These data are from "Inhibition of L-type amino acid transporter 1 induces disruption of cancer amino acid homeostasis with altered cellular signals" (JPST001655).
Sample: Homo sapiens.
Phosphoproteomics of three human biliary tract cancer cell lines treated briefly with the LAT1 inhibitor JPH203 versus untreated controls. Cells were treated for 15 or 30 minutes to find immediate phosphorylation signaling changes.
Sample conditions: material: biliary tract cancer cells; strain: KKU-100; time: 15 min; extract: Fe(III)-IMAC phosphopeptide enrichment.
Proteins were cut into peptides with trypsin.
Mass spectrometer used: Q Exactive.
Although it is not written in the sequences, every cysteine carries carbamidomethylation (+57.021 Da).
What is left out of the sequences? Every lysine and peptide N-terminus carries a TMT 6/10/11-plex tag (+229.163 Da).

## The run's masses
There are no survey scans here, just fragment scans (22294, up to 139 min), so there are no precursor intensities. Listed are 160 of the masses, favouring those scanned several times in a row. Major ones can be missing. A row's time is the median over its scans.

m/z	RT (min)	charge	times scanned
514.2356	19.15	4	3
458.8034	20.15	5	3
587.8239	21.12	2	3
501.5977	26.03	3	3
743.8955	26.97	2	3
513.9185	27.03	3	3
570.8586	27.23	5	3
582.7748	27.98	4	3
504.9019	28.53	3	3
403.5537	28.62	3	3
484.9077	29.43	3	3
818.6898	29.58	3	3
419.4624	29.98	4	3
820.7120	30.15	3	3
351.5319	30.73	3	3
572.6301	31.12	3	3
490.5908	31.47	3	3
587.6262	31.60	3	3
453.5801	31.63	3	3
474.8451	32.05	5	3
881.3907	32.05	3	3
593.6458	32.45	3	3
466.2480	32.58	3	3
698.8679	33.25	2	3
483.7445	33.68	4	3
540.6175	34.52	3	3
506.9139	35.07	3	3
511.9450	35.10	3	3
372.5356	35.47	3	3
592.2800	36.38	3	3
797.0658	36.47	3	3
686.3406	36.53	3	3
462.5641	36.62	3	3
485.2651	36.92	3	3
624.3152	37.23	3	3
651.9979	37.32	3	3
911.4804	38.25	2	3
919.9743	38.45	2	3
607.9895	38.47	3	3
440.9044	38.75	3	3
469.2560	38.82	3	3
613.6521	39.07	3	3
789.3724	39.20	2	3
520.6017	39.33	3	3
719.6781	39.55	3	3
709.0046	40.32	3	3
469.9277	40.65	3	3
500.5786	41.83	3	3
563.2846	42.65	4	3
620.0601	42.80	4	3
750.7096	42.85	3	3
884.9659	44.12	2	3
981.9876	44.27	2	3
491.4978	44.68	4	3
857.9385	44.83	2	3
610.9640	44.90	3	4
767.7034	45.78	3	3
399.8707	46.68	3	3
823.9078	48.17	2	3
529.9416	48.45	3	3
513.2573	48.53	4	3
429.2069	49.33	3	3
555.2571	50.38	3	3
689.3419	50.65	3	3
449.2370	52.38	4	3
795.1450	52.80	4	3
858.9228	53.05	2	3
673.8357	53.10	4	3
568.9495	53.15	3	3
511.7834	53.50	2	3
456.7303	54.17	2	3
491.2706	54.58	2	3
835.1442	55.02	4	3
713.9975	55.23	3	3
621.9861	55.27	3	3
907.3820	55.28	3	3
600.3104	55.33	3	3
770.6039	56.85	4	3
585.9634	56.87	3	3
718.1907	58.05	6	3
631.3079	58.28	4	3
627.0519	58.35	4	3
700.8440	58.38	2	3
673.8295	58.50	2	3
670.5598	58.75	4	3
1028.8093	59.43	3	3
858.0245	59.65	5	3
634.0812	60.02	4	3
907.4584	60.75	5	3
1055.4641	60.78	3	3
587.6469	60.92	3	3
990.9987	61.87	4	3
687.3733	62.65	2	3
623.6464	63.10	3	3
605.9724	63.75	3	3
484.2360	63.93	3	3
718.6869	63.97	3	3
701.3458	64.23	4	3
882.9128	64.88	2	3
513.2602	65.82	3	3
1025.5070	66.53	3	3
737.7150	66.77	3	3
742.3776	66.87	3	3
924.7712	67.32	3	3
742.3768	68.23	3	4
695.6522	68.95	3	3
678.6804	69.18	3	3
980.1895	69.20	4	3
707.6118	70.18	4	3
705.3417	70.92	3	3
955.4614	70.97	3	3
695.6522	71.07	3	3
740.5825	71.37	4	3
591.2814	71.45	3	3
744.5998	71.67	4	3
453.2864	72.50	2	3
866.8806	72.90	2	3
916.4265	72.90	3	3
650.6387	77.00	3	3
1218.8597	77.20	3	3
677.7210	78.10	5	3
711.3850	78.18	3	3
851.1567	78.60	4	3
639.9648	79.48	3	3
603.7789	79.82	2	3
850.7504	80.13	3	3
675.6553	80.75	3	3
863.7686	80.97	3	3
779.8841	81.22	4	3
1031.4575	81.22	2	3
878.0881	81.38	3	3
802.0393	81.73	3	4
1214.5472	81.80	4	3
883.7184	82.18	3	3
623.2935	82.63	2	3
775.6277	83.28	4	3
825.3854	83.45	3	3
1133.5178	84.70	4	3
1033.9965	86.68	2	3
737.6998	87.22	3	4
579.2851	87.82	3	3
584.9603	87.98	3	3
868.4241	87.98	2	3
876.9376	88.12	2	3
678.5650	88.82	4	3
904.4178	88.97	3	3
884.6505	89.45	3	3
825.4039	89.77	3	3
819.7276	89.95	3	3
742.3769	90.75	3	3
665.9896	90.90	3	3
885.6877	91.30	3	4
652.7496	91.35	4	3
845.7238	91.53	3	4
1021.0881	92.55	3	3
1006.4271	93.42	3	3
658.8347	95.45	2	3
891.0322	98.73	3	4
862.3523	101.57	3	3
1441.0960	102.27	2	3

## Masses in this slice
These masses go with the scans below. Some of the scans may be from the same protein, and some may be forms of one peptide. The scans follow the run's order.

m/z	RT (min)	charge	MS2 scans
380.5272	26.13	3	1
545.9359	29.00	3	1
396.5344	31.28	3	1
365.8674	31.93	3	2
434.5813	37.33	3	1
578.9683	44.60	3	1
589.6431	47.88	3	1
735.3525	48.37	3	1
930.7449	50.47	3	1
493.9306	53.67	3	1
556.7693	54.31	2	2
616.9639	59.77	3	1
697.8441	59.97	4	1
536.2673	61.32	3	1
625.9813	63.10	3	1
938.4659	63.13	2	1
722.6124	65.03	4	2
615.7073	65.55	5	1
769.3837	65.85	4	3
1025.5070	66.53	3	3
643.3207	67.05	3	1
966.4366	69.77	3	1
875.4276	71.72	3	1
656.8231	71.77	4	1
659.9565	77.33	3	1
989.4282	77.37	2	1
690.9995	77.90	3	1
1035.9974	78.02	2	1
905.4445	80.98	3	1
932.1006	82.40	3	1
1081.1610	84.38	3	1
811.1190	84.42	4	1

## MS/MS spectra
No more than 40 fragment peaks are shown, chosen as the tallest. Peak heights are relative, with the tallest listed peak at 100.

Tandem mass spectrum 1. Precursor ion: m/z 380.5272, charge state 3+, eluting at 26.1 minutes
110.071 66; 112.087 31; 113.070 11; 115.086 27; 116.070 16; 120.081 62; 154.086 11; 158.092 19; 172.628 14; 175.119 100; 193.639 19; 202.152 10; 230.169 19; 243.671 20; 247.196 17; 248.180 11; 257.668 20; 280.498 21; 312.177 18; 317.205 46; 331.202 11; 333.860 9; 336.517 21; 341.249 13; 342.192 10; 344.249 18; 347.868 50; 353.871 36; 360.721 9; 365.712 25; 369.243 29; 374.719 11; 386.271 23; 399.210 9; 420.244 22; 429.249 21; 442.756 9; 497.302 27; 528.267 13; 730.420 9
First choice: RAGY(ph)AHR
Chance of being right: 95%
Close rivals: -
Protein: Unconventional myosin-Ia (MYO1A, Q9UBC5)
What each peak is:
mz,ion
175.119,y1
110.071,H immonium
347.868,prec-98^3
112.087,R-17 immonium
497.302,b3-17
386.271,b1
257.668,b3^2
158.092,y1-17
230.169,tag ion
193.639,b1^2
312.177,y2

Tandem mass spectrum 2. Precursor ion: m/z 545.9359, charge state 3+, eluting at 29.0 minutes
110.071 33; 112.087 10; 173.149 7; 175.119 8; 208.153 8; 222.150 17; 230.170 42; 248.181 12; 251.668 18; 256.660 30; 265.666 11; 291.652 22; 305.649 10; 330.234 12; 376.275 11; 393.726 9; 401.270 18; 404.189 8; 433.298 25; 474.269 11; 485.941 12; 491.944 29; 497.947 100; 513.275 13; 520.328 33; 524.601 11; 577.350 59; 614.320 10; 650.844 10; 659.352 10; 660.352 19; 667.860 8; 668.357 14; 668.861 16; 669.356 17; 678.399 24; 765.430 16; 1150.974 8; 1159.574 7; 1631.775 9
First choice: GRS(ph)M(ox)NSTGSGK
Chance of being right: 98%
Close rivals: -
Protein: Protein ITPRID2 (ITPRID2, P28290)
What each peak is:
mz,ion
577.350,y4
230.170,tag ion
520.328,y3
256.660,b3-98^2
433.298,y2
678.399,y5
222.150,b2^2
765.430,y6
513.275,prec-98^3
524.601,prec-64^3
376.275,y1
305.649,b3^2
659.352,b4-98
112.087,R-17 immonium

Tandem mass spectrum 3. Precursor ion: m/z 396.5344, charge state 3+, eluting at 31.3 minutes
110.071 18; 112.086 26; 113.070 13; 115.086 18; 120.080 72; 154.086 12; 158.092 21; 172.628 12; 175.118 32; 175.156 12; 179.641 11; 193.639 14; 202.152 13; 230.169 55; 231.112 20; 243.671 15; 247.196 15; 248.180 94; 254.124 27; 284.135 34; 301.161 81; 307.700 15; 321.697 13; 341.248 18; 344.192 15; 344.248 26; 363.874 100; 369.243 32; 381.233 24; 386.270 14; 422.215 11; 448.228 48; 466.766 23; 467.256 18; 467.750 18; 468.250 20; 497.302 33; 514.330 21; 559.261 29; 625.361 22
First choice: RQQFGS(ph)R
Chance of being right: 70%
Close rivals: -
Protein: tRNA N(3)-cytidine methyltransferase METTL2A (METTL2A, Q96IZ6) (or a close relative), if the peptide is right
What each peak is:
mz,ion
363.874,prec-98^3
301.161,y3-98
120.080,F immonium
230.169,tag ion
448.228,y4-98
497.302,b2-17
175.118,y1
112.086,R-17 immonium
625.361,b3-17
158.092,y1-17
514.330,b2
193.639,b1^2
386.270,b1
321.697,b3^2

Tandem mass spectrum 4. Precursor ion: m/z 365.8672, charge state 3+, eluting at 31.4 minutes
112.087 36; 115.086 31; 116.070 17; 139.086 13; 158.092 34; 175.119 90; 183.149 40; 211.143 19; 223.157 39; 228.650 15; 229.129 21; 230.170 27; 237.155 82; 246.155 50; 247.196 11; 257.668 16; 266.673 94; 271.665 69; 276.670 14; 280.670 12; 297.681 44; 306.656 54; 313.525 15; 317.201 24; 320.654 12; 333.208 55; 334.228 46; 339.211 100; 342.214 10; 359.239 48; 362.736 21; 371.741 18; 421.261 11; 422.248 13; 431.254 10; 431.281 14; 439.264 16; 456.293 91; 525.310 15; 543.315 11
First choice: SRS(ph)PLAR
Chance of being right: 99%
Close rivals: -
Protein: F-box/WD repeat-containing protein 8 (FBXW8, Q8N3Y1)
What each peak is:
mz,ion
456.293,y4
175.119,y1
237.155,b2^2
271.665,b3-98^2
333.208,prec-98^3
246.155,y2
359.239,y3
183.149,int PL-28
112.087,R-17 immonium
158.092,y1-17
230.170,tag ion
317.201,b1
229.129,y2-17
211.143,int PL
439.264,y4-17
525.310,y5-98
228.650,y4^2
320.654,b3^2
342.214,y3-17

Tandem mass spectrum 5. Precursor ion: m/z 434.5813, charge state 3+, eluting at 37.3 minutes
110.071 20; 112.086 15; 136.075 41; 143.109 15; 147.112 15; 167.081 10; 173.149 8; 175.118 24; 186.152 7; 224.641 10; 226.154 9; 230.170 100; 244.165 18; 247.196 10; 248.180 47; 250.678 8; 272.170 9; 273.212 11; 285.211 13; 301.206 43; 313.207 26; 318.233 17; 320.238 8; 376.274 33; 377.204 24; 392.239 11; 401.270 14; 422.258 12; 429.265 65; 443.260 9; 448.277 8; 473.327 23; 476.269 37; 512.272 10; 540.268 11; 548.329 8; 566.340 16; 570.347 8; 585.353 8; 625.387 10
First choice: unknown

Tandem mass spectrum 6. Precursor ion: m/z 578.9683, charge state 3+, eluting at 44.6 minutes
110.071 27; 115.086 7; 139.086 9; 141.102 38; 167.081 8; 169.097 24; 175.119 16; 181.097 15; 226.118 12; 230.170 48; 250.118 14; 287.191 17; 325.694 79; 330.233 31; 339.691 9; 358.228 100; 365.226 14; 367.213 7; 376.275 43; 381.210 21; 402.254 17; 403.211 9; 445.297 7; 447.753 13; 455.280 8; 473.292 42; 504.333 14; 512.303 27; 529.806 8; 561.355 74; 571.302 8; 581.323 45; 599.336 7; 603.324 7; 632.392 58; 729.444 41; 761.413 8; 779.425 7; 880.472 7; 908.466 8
First choice: GAPGS(ph)PTEPAGQK
Chance of being right: 85%
Close rivals: GAPGSPT(ph)EPAGQK (15%)
Protein: Myb-binding protein 1A (MYBBP1A, Q9BQG0)
What each peak is under the best match:
mz,ion
358.228,b2
561.355,y3
632.392,y4
230.170,tag ion
581.323,b5-98
376.275,y1
729.444,y5
141.102,int AP-28
330.233,a2
512.303,b4
169.097,int AP
287.191,b1
504.333,y2
365.226,y5^2
226.118,int APG
908.466,b8-98
455.280,b3
779.425,b7-98

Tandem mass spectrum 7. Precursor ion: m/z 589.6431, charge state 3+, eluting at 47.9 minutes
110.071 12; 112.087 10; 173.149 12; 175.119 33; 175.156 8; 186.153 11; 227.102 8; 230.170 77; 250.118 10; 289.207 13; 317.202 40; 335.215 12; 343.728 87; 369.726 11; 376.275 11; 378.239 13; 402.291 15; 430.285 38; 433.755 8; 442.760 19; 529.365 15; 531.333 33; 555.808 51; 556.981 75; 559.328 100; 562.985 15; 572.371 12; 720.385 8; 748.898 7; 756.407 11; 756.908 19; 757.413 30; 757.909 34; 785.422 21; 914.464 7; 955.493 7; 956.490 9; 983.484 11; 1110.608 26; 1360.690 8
First choice: SLEPEES(ph)PGKR
Chance of being right: 99%
Close rivals: -
Protein: PHD finger protein 20 (PHF20, Q9BVI0)
What each peak is:
mz,ion
559.328,b3
343.728,y4^2
230.170,tag ion
556.981,prec-98^3
555.808,y8-98^2
317.202,b1
430.285,b2
531.333,a3
175.119,y1
1110.608,y8-98
785.422,b5
442.760,y6-98^2
402.291,a2
289.207,a1
378.239,y5-98^2
335.215,y4-17^2
572.371,y3-17
983.484,b7-98
112.087,R-17 immonium
227.102,int EP
914.464,b6

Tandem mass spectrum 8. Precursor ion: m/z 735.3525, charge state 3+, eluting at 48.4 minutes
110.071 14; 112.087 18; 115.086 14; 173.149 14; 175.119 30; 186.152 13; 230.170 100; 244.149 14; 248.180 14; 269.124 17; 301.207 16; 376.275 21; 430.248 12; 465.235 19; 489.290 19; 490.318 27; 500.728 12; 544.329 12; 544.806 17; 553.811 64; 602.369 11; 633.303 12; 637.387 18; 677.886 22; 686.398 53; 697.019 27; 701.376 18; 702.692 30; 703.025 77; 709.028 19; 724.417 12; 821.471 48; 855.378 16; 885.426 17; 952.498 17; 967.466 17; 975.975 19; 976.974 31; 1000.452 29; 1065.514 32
First choice: AERDS(ph)DDERPSFGGK
Chance of being right: 99%
Close rivals: -
Protein: Tuftelin-interacting protein 11 (TFIP11, Q9UBB9)
What each peak is:
mz,ion
230.170,tag ion
553.811,y8^2
821.471,y6
702.692,prec-98^3
1000.452,b7-98
490.318,y3
376.275,y1
489.290,y7^2
701.376,b4
637.387,y4
112.087,R-17 immonium
885.426,b6-98
544.806,y8-18^2
301.207,b1
430.248,b2
500.728,b7-98^2
724.417,y5

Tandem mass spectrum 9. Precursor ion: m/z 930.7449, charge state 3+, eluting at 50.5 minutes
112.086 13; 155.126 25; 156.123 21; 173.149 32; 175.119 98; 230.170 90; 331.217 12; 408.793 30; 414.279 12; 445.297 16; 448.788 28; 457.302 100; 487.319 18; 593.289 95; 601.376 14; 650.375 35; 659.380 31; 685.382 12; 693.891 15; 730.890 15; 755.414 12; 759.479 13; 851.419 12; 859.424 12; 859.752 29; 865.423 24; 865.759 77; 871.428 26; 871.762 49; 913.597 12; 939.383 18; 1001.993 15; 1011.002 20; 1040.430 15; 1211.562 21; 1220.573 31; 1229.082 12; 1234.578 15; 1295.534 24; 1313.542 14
First choice: TRKS(ph)PSSDS(ph)WTCADTSTER
Chance of being right: 40%
Close rivals: TRKS(ph)PSSDSWT(ph)CADTSTER (40%)
Protein: ADP-ribosylation factor GTPase-activating protein 1 (ARFGAP1, Q8N6T3), if the peptide is right
What each peak is under the best match:
mz,ion
457.302,b4-98^2
175.119,y1
593.289,y5
230.170,tag ion
650.375,b8-98^2
1295.534,y11-98
487.319,b2
939.383,y8
1040.430,y9
112.086,R-17 immonium
331.217,b1
414.279,b3-17^2
913.597,b4-98

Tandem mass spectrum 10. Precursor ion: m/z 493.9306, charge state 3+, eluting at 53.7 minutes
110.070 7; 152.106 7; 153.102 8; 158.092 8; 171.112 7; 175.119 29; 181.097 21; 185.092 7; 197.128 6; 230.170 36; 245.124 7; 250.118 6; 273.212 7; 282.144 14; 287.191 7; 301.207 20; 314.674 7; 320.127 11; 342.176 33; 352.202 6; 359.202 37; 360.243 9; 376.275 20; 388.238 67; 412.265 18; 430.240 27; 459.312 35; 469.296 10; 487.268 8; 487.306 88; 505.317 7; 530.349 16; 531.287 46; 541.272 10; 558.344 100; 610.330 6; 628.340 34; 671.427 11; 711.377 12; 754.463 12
First choice: ASVALT(ph)PTAPSR
Chance of being right: 99%
Close rivals: -
Protein: Protein ITPRID2 (ITPRID2, P28290)
What each peak is:
mz,ion
558.344,b4
487.306,b3
388.238,b2
531.287,y5
359.202,y3
230.170,tag ion
459.312,a3
628.340,y6
342.176,y3-17
175.119,y1
430.240,y4
301.207,b1
530.349,a4
711.377,y7-98
754.463,b6-98
671.427,b5
469.296,b3-18
360.243,a2
158.092,y1-17
171.112,int VA
314.674,y6^2
185.092,int PS
273.212,a1
245.124,y2-17
610.330,y6-18

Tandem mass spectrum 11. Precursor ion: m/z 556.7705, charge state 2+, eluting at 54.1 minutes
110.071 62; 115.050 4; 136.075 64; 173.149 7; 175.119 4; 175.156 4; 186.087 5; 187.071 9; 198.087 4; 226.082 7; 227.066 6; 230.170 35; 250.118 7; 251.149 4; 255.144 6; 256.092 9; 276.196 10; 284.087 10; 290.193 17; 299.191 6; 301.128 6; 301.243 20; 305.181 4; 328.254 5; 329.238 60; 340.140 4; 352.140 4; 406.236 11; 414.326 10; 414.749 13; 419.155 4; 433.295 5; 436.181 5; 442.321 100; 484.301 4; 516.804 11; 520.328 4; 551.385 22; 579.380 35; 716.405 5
First choice: VLHYS(ph)QG
Chance of being right: 75%
Close rivals: -
Protein: Protein mono-ADP-ribosyltransferase PARP4 (PARP4, Q9UKK3), if the peptide is right
What each peak is:
mz,ion
442.321,b2
136.075,Y immonium
110.071,H immonium
329.238,b1
579.380,b3
230.170,tag ion
551.385,a3
301.243,a1
406.236,b5-98^2
414.326,a2
187.071,y2-17
301.128,int HY
436.181,y4-98
186.087,y2-18
251.149,int LH

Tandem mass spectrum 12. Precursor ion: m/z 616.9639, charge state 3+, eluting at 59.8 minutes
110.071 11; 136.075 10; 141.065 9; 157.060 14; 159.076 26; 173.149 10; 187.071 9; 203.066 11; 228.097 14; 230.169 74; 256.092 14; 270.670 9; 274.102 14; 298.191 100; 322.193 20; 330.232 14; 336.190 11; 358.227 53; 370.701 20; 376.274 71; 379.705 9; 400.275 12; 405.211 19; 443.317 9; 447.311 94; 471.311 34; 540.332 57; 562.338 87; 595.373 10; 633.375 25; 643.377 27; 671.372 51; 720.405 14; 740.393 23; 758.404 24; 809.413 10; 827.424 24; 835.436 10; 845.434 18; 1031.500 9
First choice: QLS(ph)MSSADSADAK
Chance of being right: 99%
Close rivals: -
Protein: Protein PRRC2B (PRRC2B, Q5JSZ5)
What each peak is:
mz,ion
447.311,y2
562.338,y3
230.169,tag ion
376.274,y1
540.332,b3-98
358.227,b1
671.372,b4-98
471.311,b2
159.076,int SA
633.375,y4
758.404,b5-98
845.434,b6-98
330.232,a1
256.092,int SAD-18
274.102,int SAD
720.405,y5
203.066,int DS
835.436,y6
141.065,int SA-18
187.071,int AD
443.317,a2
1031.500,b8-98

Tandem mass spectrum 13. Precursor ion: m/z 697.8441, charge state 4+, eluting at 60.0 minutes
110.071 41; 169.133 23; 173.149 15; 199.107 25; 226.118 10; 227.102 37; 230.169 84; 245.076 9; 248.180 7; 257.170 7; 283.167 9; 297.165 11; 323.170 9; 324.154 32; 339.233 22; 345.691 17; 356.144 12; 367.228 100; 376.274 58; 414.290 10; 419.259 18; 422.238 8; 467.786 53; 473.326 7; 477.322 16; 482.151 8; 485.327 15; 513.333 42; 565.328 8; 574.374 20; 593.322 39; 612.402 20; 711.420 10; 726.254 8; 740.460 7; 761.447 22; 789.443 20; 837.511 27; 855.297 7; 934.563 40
First choice: HPEPVPEEGS(ph)EDELPPQVHK
Chance of being right: 99%
Close rivals: -
Protein: Autophagy-related protein 9A (ATG9A, Q7Z3C6)
What each peak is:
mz,ion
367.228,b1
230.169,tag ion
376.274,y1
467.786,y6^2
513.333,y2
110.071,H immonium
934.563,y6
593.322,b3
227.102,int PE
324.154,int PEP
837.511,y5
199.107,int PE-28
339.233,a1
761.447,a5
789.443,b5
612.402,y3
419.259,y5^2
345.691,b4^2
356.144,int PEE
297.165,b3^2
226.118,int PQ
323.170,int PPQ
245.076,int ED
565.328,a3
422.238,int PPQV
257.170,y2^2
740.460,y4

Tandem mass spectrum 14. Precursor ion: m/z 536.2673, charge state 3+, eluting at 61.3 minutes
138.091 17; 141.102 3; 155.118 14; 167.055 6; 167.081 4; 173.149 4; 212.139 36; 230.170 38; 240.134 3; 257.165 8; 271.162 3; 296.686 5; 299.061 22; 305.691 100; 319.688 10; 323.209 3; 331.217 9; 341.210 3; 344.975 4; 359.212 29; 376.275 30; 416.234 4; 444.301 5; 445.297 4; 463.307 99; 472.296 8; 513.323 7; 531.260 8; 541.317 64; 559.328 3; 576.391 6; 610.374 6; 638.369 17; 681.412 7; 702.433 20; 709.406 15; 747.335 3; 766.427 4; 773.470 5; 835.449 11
First choice: ELS(ph)PAGS(ph)ISK
Chance of being right: 99%
Close rivals: -
Protein: Poly(A)-specific ribonuclease PARN (PARN, O95453)
What each peak is:
mz,ion
463.307,y2
541.317,b3-98
230.170,tag ion
376.275,y1
359.212,b1
702.433,y5-98
638.369,b4-98
709.406,b5-98
331.217,a1
472.296,b2
576.391,y3
773.470,y6-98
444.301,a2
766.427,b6-98
445.297,y2-18
323.209,y4-98^2

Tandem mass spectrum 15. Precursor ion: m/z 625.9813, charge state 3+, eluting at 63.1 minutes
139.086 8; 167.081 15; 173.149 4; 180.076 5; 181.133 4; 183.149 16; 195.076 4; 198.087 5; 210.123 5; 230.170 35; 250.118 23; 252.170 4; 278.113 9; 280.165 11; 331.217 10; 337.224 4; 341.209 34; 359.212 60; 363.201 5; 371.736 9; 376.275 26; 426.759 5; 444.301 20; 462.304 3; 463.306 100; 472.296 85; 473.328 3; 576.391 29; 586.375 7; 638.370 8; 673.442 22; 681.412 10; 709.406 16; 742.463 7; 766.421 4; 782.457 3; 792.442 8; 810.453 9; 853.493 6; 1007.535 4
First choice: EIPS(ph)ATQS(ph)PISK
Chance of being right: 80%
Close rivals: EIPSAT(ph)QS(ph)PISK (20%)
Protein: Myb-binding protein 1A (MYBBP1A, Q9BQG0)
What each peak is under the best match:
mz,ion
463.306,y2
472.296,b2
359.212,b1
230.170,tag ion
576.391,y3
376.275,y1
673.442,y4
444.301,a2
709.406,b5-98
331.217,a1
371.736,y5-98^2
810.453,b6-98
638.370,b4-98
742.463,y5-98
337.224,y4^2

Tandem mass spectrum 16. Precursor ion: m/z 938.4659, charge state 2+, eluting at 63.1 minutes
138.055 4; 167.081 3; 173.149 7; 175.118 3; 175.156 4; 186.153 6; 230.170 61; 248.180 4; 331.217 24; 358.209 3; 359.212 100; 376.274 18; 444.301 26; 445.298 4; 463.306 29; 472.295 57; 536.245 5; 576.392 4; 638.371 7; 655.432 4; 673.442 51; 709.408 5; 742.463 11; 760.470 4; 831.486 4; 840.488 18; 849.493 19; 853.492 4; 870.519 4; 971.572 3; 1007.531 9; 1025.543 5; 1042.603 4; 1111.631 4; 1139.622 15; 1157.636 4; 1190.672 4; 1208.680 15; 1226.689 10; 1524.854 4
First choice: EIPS(ph)ATQS(ph)PISK
Chance of being right: 85%
Close rivals: EIPS(ph)AT(ph)QSPISK (10%)
Protein: Myb-binding protein 1A (MYBBP1A, Q9BQG0)
What each peak is under the best match:
mz,ion
359.212,b1
230.170,tag ion
472.295,b2
673.442,y4
463.306,y2
444.301,a2
331.217,a1
376.274,y1
742.463,y5-98
638.371,b4-98
709.408,b5-98
870.519,y6-98
1042.603,y8-98
576.392,y3
445.298,y2-18
655.432,y4-18
971.572,y7-98

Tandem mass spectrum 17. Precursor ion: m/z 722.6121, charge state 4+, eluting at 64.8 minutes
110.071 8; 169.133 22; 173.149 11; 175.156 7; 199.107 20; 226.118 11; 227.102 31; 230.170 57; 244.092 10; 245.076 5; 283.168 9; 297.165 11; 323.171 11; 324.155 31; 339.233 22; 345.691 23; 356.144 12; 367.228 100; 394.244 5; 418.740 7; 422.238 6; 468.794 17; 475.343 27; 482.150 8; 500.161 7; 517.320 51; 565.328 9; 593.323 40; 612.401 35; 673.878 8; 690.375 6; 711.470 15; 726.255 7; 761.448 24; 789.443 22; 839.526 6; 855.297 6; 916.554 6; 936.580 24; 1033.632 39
Compared with scan 13, this peptide measures about 99.07 Da heavier. The peaks in common include that scan's b1, b3, b3^2, b4^2 and b5. Shifted by that mass: scan 13's y1 to 475.343 (y2 here), y2 to 612.401 (y3 here), y3 to 711.470 (y4 here), y4 to 839.526 (y5 here), y5 to 936.580 (y6 here).
First choice: HPEPVPEEGS(ph)EDELPPQVHKV
Chance of being right: 99%
Close rivals: -
Protein: Autophagy-related protein 9A (ATG9A, Q7Z3C6)
What each peak is:
mz,ion
367.228,b1
230.170,tag ion
517.320,y7^2
593.323,b3
1033.632,y7
612.401,y3
324.155,int PEP
227.102,int PE
475.343,y2
761.448,a5
936.580,y6
345.691,b4^2
789.443,b5
339.233,a1
199.107,int PE-28
468.794,y6^2
711.470,y4
356.144,int PEE
323.171,int PPQ
226.118,int PQ
297.165,b3^2
565.328,a3
110.071,H immonium
422.238,int PPQV
839.526,y5
690.375,b4
916.554,int PPQVHK
245.076,int ED

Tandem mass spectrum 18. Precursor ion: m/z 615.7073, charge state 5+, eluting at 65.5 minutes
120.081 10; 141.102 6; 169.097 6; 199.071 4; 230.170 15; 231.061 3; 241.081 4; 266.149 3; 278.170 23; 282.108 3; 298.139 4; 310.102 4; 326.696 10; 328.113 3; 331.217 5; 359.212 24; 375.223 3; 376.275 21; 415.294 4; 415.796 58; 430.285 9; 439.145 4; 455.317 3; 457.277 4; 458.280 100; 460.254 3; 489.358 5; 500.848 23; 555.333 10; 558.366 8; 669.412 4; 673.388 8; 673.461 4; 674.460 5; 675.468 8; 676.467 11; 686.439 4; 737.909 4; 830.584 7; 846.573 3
First choice: EVPPPPAEES(ph)EEEDDDGLPKK
Chance of being right: 90%
Close rivals: -
Protein: Anthrax toxin receptor 1 (ANTXR1, Q9H6X2)
What each peak is:
mz,ion
458.280,b2
415.796,y3^2
359.212,b1
500.848,y5^2
376.275,y1
230.170,tag ion
555.333,b3
430.285,a2
673.388,y8^2
558.366,y6^2
830.584,y3
169.097,int PA
141.102,int PA-28
331.217,a1
298.139,int PAE
737.909,y9^2
266.149,int PPA
455.317,int PK
460.254,int PPPPA
231.061,int DD

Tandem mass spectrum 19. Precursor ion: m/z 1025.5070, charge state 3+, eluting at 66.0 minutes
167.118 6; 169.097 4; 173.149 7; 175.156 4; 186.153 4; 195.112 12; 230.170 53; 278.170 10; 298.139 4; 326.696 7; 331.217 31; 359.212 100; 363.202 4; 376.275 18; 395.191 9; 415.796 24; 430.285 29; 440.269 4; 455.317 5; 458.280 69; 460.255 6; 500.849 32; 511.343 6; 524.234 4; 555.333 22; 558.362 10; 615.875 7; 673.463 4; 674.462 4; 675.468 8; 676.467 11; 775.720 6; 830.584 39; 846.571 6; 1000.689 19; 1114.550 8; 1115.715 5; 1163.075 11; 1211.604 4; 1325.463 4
Same neutral mass as scan 18, in a different charge state and at about the same time. The peaks in common include that scan's b1, b2, b3, y1, y3, y3^2, y5^2 and y6^2.
First choice: EVPPPPAEES(ph)EEEDDDGLPKK
Chance of being right: 99%
Close rivals: -
Protein: Anthrax toxin receptor 1 (ANTXR1, Q9H6X2)
What each peak is:
mz,ion
359.212,b1
458.280,b2
230.170,tag ion
830.584,y3
500.849,y5^2
331.217,a1
430.285,a2
415.796,y3^2
555.333,b3
1000.689,y5
376.275,y1
195.112,int PP
1163.075,y17-98^2
558.362,y6^2
395.191,int PPAE
1114.550,y16-98^2
615.875,y7^2
167.118,int PP-28
460.255,int PPPPA
1115.715,y6
455.317,int PK
363.202,int PPPA
440.269,b2-18
1211.604,y18-98^2
298.139,int PAE
169.097,int PA
524.234,int PPAEE

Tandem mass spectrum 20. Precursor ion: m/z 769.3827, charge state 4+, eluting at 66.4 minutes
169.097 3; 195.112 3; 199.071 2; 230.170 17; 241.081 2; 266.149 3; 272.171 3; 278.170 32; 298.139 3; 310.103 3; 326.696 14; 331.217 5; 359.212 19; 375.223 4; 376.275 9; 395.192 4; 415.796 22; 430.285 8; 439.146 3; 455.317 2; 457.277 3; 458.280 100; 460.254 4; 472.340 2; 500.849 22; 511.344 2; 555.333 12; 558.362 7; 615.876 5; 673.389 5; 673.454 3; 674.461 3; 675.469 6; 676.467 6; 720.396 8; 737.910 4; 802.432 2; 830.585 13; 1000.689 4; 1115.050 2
The same neutral mass as scan 18, in a different charge state. The peaks in common include scan 18's b3, y1, y3, y3^2, y5^2, y6^2, y8^2 and y9^2.
First choice: EVPPPPAEES(ph)EEEDDDGLPKK
Chance of being right: 99%
Close rivals: -
Protein: Anthrax toxin receptor 1 (ANTXR1, Q9H6X2)
What each peak is:
mz,ion
458.280,b2
415.796,y3^2
500.849,y5^2
359.212,b1
230.170,tag ion
830.585,y3
555.333,b3
376.275,y1
430.285,a2
558.362,y6^2
615.876,y7^2
331.217,a1
673.389,y8^2
737.910,y9^2
460.254,int PPPPA
395.192,int PPAE
1000.689,y5
298.139,int PAE
266.149,int PPA
169.097,int PA
195.112,int PP
802.432,y10^2
455.317,int PK
472.340,y4^2

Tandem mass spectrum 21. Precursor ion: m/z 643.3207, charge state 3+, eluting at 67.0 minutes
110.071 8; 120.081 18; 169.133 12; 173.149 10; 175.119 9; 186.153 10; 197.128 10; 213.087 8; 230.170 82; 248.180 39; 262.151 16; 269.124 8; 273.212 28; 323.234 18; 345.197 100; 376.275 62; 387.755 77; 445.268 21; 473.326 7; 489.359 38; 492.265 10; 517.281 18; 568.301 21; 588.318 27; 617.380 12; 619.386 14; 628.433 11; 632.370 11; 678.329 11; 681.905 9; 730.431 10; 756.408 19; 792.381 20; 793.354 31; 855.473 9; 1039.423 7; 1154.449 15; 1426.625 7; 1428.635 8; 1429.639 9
First choice: N(deam)FGEDMDDERLK
Chance of being right: 99%
Close rivals: -
Protein: Polyadenylate-binding protein 1 (PABPC1, P11940) (or a close relative)
What each peak is:
mz,ion
345.197,b1
230.170,tag ion
387.755,y4^2
376.275,y1
489.359,y2
793.354,b5
445.268,y5^2
568.301,y7^2
792.381,y11^2
120.081,F immonium
323.234,y3^2
1154.449,b8
678.329,b4
628.433,y3-17
492.265,b2
1039.423,b7

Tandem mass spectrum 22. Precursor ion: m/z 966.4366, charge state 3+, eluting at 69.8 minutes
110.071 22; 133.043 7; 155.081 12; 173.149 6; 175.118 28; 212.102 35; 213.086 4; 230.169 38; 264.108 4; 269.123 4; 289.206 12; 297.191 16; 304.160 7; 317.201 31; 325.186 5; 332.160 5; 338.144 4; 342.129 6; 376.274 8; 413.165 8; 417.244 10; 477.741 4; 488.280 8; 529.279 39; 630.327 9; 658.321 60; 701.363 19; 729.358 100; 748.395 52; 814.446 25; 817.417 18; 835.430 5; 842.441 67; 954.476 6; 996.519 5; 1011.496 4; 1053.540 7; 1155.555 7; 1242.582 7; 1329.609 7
First choice: SPDEALPGGLSGCSSGSGHS(ph)PYALER
Chance of being right: 99%
Close rivals: -
Protein: Protein PRRC2B (PRRC2B, Q5JSZ5)
What each peak is:
mz,ion
729.358,b5
842.441,b6
658.321,b4
748.395,y6
529.279,b3
230.169,tag ion
212.102,int PGG
317.201,b1
175.118,y1
814.446,a6
110.071,H immonium
701.363,a5
817.417,y7-98
289.206,a1
155.081,int PG
417.244,y3
630.327,a4
413.165,int PDEA
488.280,y4
133.043,C(cam) immonium
1053.540,b9
1155.555,y11-98
304.160,y2
1242.582,y12-98
1329.609,y13-98
954.476,y8-98
342.129,int PDE
332.160,int PYA
325.186,int LPGG
996.519,b8
477.741,y8-98^2
1011.496,y9-98
213.086,int PD

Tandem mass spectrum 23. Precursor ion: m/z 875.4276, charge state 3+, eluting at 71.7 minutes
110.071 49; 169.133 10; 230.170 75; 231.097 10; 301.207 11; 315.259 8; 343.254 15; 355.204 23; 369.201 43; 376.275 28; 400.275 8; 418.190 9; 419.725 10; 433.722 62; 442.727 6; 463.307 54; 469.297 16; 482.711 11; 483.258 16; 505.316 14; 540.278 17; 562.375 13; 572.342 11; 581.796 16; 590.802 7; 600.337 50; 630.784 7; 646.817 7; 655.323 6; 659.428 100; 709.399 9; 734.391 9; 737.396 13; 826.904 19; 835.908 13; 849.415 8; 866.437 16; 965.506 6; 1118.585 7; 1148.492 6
First choice: AVS(ph)MHEVNTEVTENDPVSK
Chance of being right: 99%
Close rivals: -
Protein: Sodium/calcium exchanger 1 (SLC8A1, P32418)
What each peak is:
mz,ion
659.428,y4
230.170,tag ion
433.722,b6-98^2
463.307,y2
600.337,b4-98
110.071,H immonium
369.201,b5-98^2
376.275,y1
540.278,b8-98^2
483.258,b7-98^2
866.437,b6-98
469.297,b3-98
737.396,b5-98
562.375,y3
482.711,b6^2
301.207,b1
231.097,int TE
418.190,b5^2
400.275,b2
630.784,b9-18^2
590.802,b9-98^2
1118.585,y8
965.506,b7-98
655.323,b10-98^2

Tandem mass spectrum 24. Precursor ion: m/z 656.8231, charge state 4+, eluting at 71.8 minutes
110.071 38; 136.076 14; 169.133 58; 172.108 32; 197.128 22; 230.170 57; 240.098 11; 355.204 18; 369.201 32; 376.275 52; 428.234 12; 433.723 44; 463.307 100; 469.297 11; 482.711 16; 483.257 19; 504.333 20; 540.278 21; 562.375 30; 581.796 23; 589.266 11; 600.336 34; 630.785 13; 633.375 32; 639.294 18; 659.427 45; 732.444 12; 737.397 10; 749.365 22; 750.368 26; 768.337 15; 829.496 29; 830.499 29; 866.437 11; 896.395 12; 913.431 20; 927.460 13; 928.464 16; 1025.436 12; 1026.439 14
Same neutral mass as scan 23, at another charge and at about the same time. The peaks in common include that scan's b6^2, y1, y2, y3 and y4.
First choice: AVS(ph)MHEVNTEVTENDPVSK
Chance of being right: 99%
Close rivals: -
Protein: Sodium/calcium exchanger 1 (SLC8A1, P32418)
What each peak is:
mz,ion
463.307,y2
169.133,int PV-28
230.170,tag ion
376.275,y1
659.427,y4
433.723,b6-98^2
110.071,H immonium
600.336,b4-98
369.201,b5-98^2
562.375,y3
197.128,int PV
540.278,b8-98^2
483.257,b7-98^2
482.711,b6^2
630.785,b9-18^2
866.437,b6-98
589.266,b8^2
469.297,b3-98
737.397,b5-98

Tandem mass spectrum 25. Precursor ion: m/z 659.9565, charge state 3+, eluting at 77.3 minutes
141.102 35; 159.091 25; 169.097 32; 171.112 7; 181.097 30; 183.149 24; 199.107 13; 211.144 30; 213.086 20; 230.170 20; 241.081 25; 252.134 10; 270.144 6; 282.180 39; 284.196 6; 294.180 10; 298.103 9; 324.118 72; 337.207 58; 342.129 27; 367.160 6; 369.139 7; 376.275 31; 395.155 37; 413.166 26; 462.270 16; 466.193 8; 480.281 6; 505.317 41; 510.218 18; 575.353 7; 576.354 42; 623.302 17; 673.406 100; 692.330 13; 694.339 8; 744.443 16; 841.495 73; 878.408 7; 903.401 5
First choice: S(ph)SDSWEVWGSASTNR
Chance of being right: 20%
Close rivals: SS(ph)DSWEVWGSASTNR (20%); SSDS(ph)WEVWGSASTNR (15%)
Protein: ADP-ribosylation factor GTPase-activating protein 1 (ARFGAP1, Q8N6T3), if the peptide is right
What each peak is under the best match:
mz,ion
159.091,W immonium
230.170,tag ion
692.330,y7
466.193,b2-18
878.408,y8
903.401,b6-98

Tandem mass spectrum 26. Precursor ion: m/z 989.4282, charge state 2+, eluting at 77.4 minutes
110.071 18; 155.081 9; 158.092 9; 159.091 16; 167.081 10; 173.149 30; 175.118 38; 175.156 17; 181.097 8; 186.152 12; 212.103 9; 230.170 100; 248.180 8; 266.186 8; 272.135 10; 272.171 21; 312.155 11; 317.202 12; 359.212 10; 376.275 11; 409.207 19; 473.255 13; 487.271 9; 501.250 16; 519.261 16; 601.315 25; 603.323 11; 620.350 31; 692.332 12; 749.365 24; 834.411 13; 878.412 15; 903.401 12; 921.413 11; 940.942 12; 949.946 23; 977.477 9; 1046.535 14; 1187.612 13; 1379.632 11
First choice: SS(ph)DSWEVWGSASTNR
Chance of being right: 45%
Close rivals: SSDS(ph)WEVWGSASTNR (40%)
Protein: ADP-ribosylation factor GTPase-activating protein 1 (ARFGAP1, Q8N6T3)
What each peak is under the best match:
mz,ion
230.170,tag ion
175.118,y1
159.091,W immonium
501.250,b3-98
878.412,y8
317.202,b1
692.332,y7
903.401,b6-98
1379.632,y12
272.135,y2-17
158.092,y1-17
977.477,y9

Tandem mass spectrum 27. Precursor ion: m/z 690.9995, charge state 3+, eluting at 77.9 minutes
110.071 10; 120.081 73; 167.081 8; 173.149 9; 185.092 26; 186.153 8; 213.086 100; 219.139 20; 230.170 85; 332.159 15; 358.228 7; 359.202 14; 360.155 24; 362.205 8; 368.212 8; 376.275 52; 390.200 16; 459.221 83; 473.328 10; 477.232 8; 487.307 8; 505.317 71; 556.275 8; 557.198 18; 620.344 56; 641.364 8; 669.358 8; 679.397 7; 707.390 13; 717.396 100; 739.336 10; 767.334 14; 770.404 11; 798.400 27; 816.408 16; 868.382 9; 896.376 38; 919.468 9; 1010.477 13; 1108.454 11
First choice: CS(ph)PLEPDFVPDEK
Chance of being right: 99%
Close rivals: -
Protein: Protein PRRC2B (PRRC2B, Q5JSZ5)
What each peak is:
mz,ion
213.086,int PD
717.396,y4
230.170,tag ion
459.221,b2-98
120.081,F immonium
505.317,y2
620.344,y3
376.275,y1
896.376,b5
798.400,b5-98
185.092,int PD-28
360.155,int PDF
557.198,b2
390.200,b1
359.202,y4^2
767.334,b4
1010.477,b7-98
1108.454,b7
739.336,a4
868.382,a5
487.307,y2-18
556.275,b3-98
669.358,b4-98
362.205,a1

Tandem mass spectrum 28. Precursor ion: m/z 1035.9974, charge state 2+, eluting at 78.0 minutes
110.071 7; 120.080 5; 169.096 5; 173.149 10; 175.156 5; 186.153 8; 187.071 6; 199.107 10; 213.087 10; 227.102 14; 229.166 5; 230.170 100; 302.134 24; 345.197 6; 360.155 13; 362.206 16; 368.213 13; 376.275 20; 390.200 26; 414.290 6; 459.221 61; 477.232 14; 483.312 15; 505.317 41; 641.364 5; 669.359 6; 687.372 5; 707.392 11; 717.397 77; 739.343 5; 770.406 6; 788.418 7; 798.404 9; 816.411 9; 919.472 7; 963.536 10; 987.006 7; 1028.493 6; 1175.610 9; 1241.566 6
Same neutral mass as scan 27, at another charge and at about the same time. Recurring here: scan 27's b1, y1, y2 and y4.
First choice: CS(ph)PLEPDFVPDEK
Chance of being right: 99%
Close rivals: -
Protein: Protein PRRC2B (PRRC2B, Q5JSZ5)
What each peak is:
mz,ion
230.170,tag ion
717.397,y4
459.221,b2-98
505.317,y2
390.200,b1
376.275,y1
362.206,a1
227.102,int EP
360.155,int PDF
213.087,int PD
199.107,int EP-28
963.536,y6
798.404,b5-98
1175.610,y8
987.006,prec-98^2
669.359,b4-98
120.080,F immonium

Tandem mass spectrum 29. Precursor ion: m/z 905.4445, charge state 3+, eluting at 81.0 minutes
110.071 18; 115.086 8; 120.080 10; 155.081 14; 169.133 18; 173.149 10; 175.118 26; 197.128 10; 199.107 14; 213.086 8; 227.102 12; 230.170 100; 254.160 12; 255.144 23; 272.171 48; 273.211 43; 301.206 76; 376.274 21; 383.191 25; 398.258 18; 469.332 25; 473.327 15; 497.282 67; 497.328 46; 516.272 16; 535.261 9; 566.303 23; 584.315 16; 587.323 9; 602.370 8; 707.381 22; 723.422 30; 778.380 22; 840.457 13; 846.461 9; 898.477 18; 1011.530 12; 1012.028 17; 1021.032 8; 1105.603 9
First choice: APVPEPGLDLSLS(ph)PRPDS(ph)PQPR
Chance of being right: 80%
Close rivals: APVPEPGLDLS(ph)LSPRPDS(ph)PQPR (15%)
Protein: Protein phosphatase 1 regulatory subunit 35 (PPP1R35, Q8TAP8)
What each peak is under the best match:
mz,ion
230.170,tag ion
301.206,b1
497.282,y4
272.171,y2
497.328,b3
273.211,a1
723.422,b5
175.118,y1
469.332,a3
383.191,int PGLD
255.144,y2-17
566.303,y5-98
778.380,y7-98
169.133,int PV-28
398.258,b2
516.272,y9-98^2
199.107,int PE-28
155.081,int PG
227.102,int PE
254.160,y2-18
197.128,int PV
1105.603,b9
213.086,int PD

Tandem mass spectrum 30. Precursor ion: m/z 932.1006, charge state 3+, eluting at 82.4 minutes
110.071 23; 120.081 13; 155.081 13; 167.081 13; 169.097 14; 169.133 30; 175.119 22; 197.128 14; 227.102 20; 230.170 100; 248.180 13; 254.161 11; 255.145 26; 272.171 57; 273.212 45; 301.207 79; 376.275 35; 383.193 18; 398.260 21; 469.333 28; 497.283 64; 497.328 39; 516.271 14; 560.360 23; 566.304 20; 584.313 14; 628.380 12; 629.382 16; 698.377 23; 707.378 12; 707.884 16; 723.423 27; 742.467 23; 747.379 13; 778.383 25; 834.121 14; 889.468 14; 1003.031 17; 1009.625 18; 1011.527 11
First choice: APVPEPGLDLS(ph)LS(ph)PRPDS(ph)PQPR
Chance of being right: 55%
Close rivals: -
Protein: Protein phosphatase 1 regulatory subunit 35 (PPP1R35, Q8TAP8), if the peptide is right
What each peak is:
mz,ion
230.170,tag ion
301.207,b1
497.283,y4
272.171,y2
273.212,a1
497.328,b3
169.133,int PV-28
469.333,a3
723.423,b5
255.145,y2-17
778.383,y7-98
175.119,y1
398.260,b2
227.102,int PE
566.304,y5-98
383.193,int PGLD
516.271,y9-98^2
197.128,int PV
155.081,int PG
254.161,y2-18

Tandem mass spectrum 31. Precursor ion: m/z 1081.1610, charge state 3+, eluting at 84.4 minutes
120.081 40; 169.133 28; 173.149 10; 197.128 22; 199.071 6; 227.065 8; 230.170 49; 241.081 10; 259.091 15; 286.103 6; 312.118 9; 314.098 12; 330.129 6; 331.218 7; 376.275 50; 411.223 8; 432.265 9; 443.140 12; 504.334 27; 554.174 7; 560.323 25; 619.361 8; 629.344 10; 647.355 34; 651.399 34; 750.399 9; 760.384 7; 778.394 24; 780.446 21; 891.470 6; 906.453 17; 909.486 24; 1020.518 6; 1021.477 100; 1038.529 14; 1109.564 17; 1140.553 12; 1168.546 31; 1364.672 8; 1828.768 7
First choice: TTQSMQDFPVVDS(ph)EEEAEEEFQK
Chance of being right: 99%
Close rivals: -
Protein: Tuftelin-interacting protein 11 (TFIP11, Q9UBB9)
What each peak is:
mz,ion
1021.477,b7
376.275,y1
230.170,tag ion
120.081,F immonium
647.355,b4
651.399,y3
1168.546,b8
169.133,int PV-28
504.334,y2
560.323,b3
778.394,b5
909.486,y5
197.128,int PV
780.446,y4
906.453,b6
1109.564,y7
259.091,int EE
1038.529,y6
1140.553,a8
241.081,int EE-18
629.344,b4-18
432.265,b2
750.399,a5
312.118,int EEA-18
619.361,a4
411.223,int PVVD
1364.672,b10
331.218,b1
760.384,b5-18
1020.518,y6-18
330.129,int EEA
891.470,y5-18

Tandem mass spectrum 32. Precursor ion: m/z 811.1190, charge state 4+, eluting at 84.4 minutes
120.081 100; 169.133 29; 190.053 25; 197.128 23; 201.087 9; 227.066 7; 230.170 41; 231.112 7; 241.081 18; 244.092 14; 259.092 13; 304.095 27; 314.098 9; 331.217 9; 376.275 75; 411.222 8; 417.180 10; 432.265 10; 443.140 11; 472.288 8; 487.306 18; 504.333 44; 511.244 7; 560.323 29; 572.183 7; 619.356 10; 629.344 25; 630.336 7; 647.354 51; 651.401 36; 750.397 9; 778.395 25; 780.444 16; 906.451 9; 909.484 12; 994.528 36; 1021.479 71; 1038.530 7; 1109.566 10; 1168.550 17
Same neutral mass as scan 31, in a different charge state and at about the same time. The peaks in common include scan 31's b8, y1, y2, y3, y4, y5, y6 and y7.
First choice: TTQSMQDFPVVDS(ph)EEEAEEEFQK
Chance of being right: 99%
Close rivals: -
Protein: Tuftelin-interacting protein 11 (TFIP11, Q9UBB9)
What each peak is:
mz,ion
120.081,F immonium
376.275,y1
1021.479,b7
647.354,b4
504.333,y2
230.170,tag ion
651.401,y3
169.133,int PV-28
560.323,b3
629.344,b4-18
778.395,b5
197.128,int PV
241.081,int EE-18
487.306,y2-17
1168.550,b8
780.444,y4
244.092,int QD
259.092,int EE
909.484,y5
1109.566,y7
619.356,a4
432.265,b2
331.217,b1
201.087,int EA
906.451,b6
750.397,a5
411.222,int PVVD
1038.530,y6

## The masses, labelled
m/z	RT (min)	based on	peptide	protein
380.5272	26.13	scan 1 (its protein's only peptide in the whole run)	RAGY(ph)AHR	MYO1A (rests on one peptide)
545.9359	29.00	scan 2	GRS(ph)M(ox)NSTGSGK	ITPRID2
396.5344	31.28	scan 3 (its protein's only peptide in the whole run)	RQQFGS(ph)R (uncertain)	METTL2A (or a close relative), if the peptide is right (rests on one peptide)
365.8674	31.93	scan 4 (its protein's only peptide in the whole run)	SRS(ph)PLAR	FBXW8 (rests on one peptide)
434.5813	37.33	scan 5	unknown	-
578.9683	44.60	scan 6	GAPGS(ph)PTEPAGQK (site uncertain)	MYBBP1A
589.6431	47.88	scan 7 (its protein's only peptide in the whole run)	SLEPEES(ph)PGKR	PHF20 (rests on one peptide)
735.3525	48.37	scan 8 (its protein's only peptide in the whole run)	AERDS(ph)DDERPSFGGK	TFIP11 (rests on one peptide)
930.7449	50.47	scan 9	TRKS(ph)PSSDS(ph)WTCADTSTER (only a guess)	ARFGAP1, if the peptide is right
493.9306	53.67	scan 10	ASVALT(ph)PTAPSR	ITPRID2
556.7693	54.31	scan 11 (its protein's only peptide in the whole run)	VLHYS(ph)QG (uncertain)	PARP4, if the peptide is right (rests on one peptide)
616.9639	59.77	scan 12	QLS(ph)MSSADSADAK	PRRC2B
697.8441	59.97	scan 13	HPEPVPEEGS(ph)EDELPPQVHK	ATG9A
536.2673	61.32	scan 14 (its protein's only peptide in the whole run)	ELS(ph)PAGS(ph)ISK	PARN (rests on one peptide)
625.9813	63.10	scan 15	EIPS(ph)ATQS(ph)PISK (site uncertain)	MYBBP1A
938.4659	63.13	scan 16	EIPS(ph)ATQS(ph)PISK (site uncertain)	MYBBP1A
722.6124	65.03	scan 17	HPEPVPEEGS(ph)EDELPPQVHKV	ATG9A
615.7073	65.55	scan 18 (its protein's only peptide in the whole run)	EVPPPPAEES(ph)EEEDDDGLPKK	ANTXR1 (rests on one peptide)
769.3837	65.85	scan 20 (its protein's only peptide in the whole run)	EVPPPPAEES(ph)EEEDDDGLPKK	ANTXR1 (rests on one peptide)
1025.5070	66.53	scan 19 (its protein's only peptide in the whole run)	EVPPPPAEES(ph)EEEDDDGLPKK	ANTXR1 (rests on one peptide)
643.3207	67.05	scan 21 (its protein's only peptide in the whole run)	N(deam)FGEDMDDERLK	PABPC1 (or a close relative) (rests on one peptide)
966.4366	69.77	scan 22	SPDEALPGGLSGCSSGSGHS(ph)PYALER	PRRC2B
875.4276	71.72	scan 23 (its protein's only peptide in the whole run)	AVS(ph)MHEVNTEVTENDPVSK	SLC8A1 (rests on one peptide)
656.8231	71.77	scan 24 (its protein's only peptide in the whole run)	AVS(ph)MHEVNTEVTENDPVSK	SLC8A1 (rests on one peptide)
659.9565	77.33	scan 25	S(ph)SDSWEVWGSASTNR (only a guess)	ARFGAP1, if the peptide is right
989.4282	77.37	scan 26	SS(ph)DSWEVWGSASTNR (site uncertain)	ARFGAP1
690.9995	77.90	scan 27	CS(ph)PLEPDFVPDEK	PRRC2B
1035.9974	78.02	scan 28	CS(ph)PLEPDFVPDEK	PRRC2B
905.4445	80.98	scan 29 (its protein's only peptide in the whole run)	APVPEPGLDLSLS(ph)PRPDS(ph)PQPR (site uncertain)	PPP1R35 (rests on one peptide)
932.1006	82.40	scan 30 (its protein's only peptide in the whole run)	APVPEPGLDLS(ph)LS(ph)PRPDS(ph)PQPR (uncertain)	PPP1R35, if the peptide is right (rests on one peptide)
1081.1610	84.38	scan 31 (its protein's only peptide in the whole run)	TTQSMQDFPVVDS(ph)EEEAEEEFQK	TFIP11 (rests on one peptide)
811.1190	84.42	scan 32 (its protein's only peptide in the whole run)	TTQSMQDFPVVDS(ph)EEEAEEEFQK	TFIP11 (rests on one peptide)

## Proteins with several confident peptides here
- Scans 2 and 10: 2 peptides of Protein ITPRID2 (ITPRID2, P28290). These scans cover residues 151-161 and 1151-1162 of its 1259 residues.
- Scans 6, 15 and 16: 2 peptides of Myb-binding protein 1A (MYBBP1A, Q9BQG0). These scans cover residues 1156-1167 and 1263-1275 of its 1328 residues.
- Scans 8, 31 and 32: 2 peptides of Tuftelin-interacting protein 11 (TFIP11, Q9UBB9). These scans cover residues 55-69 and 198-220 of its 837 residues.
- Scans 12, 22, 27 and 28: 3 peptides of Protein PRRC2B (PRRC2B, Q5JSZ5). These scans cover residues 414-426, 852-864 and 1470-1495 of its 2229 residues.
- Scans 13 and 17: 2 peptides of Autophagy-related protein 9A (ATG9A, Q7Z3C6). These scans cover residues 819-839 of its 839 residues.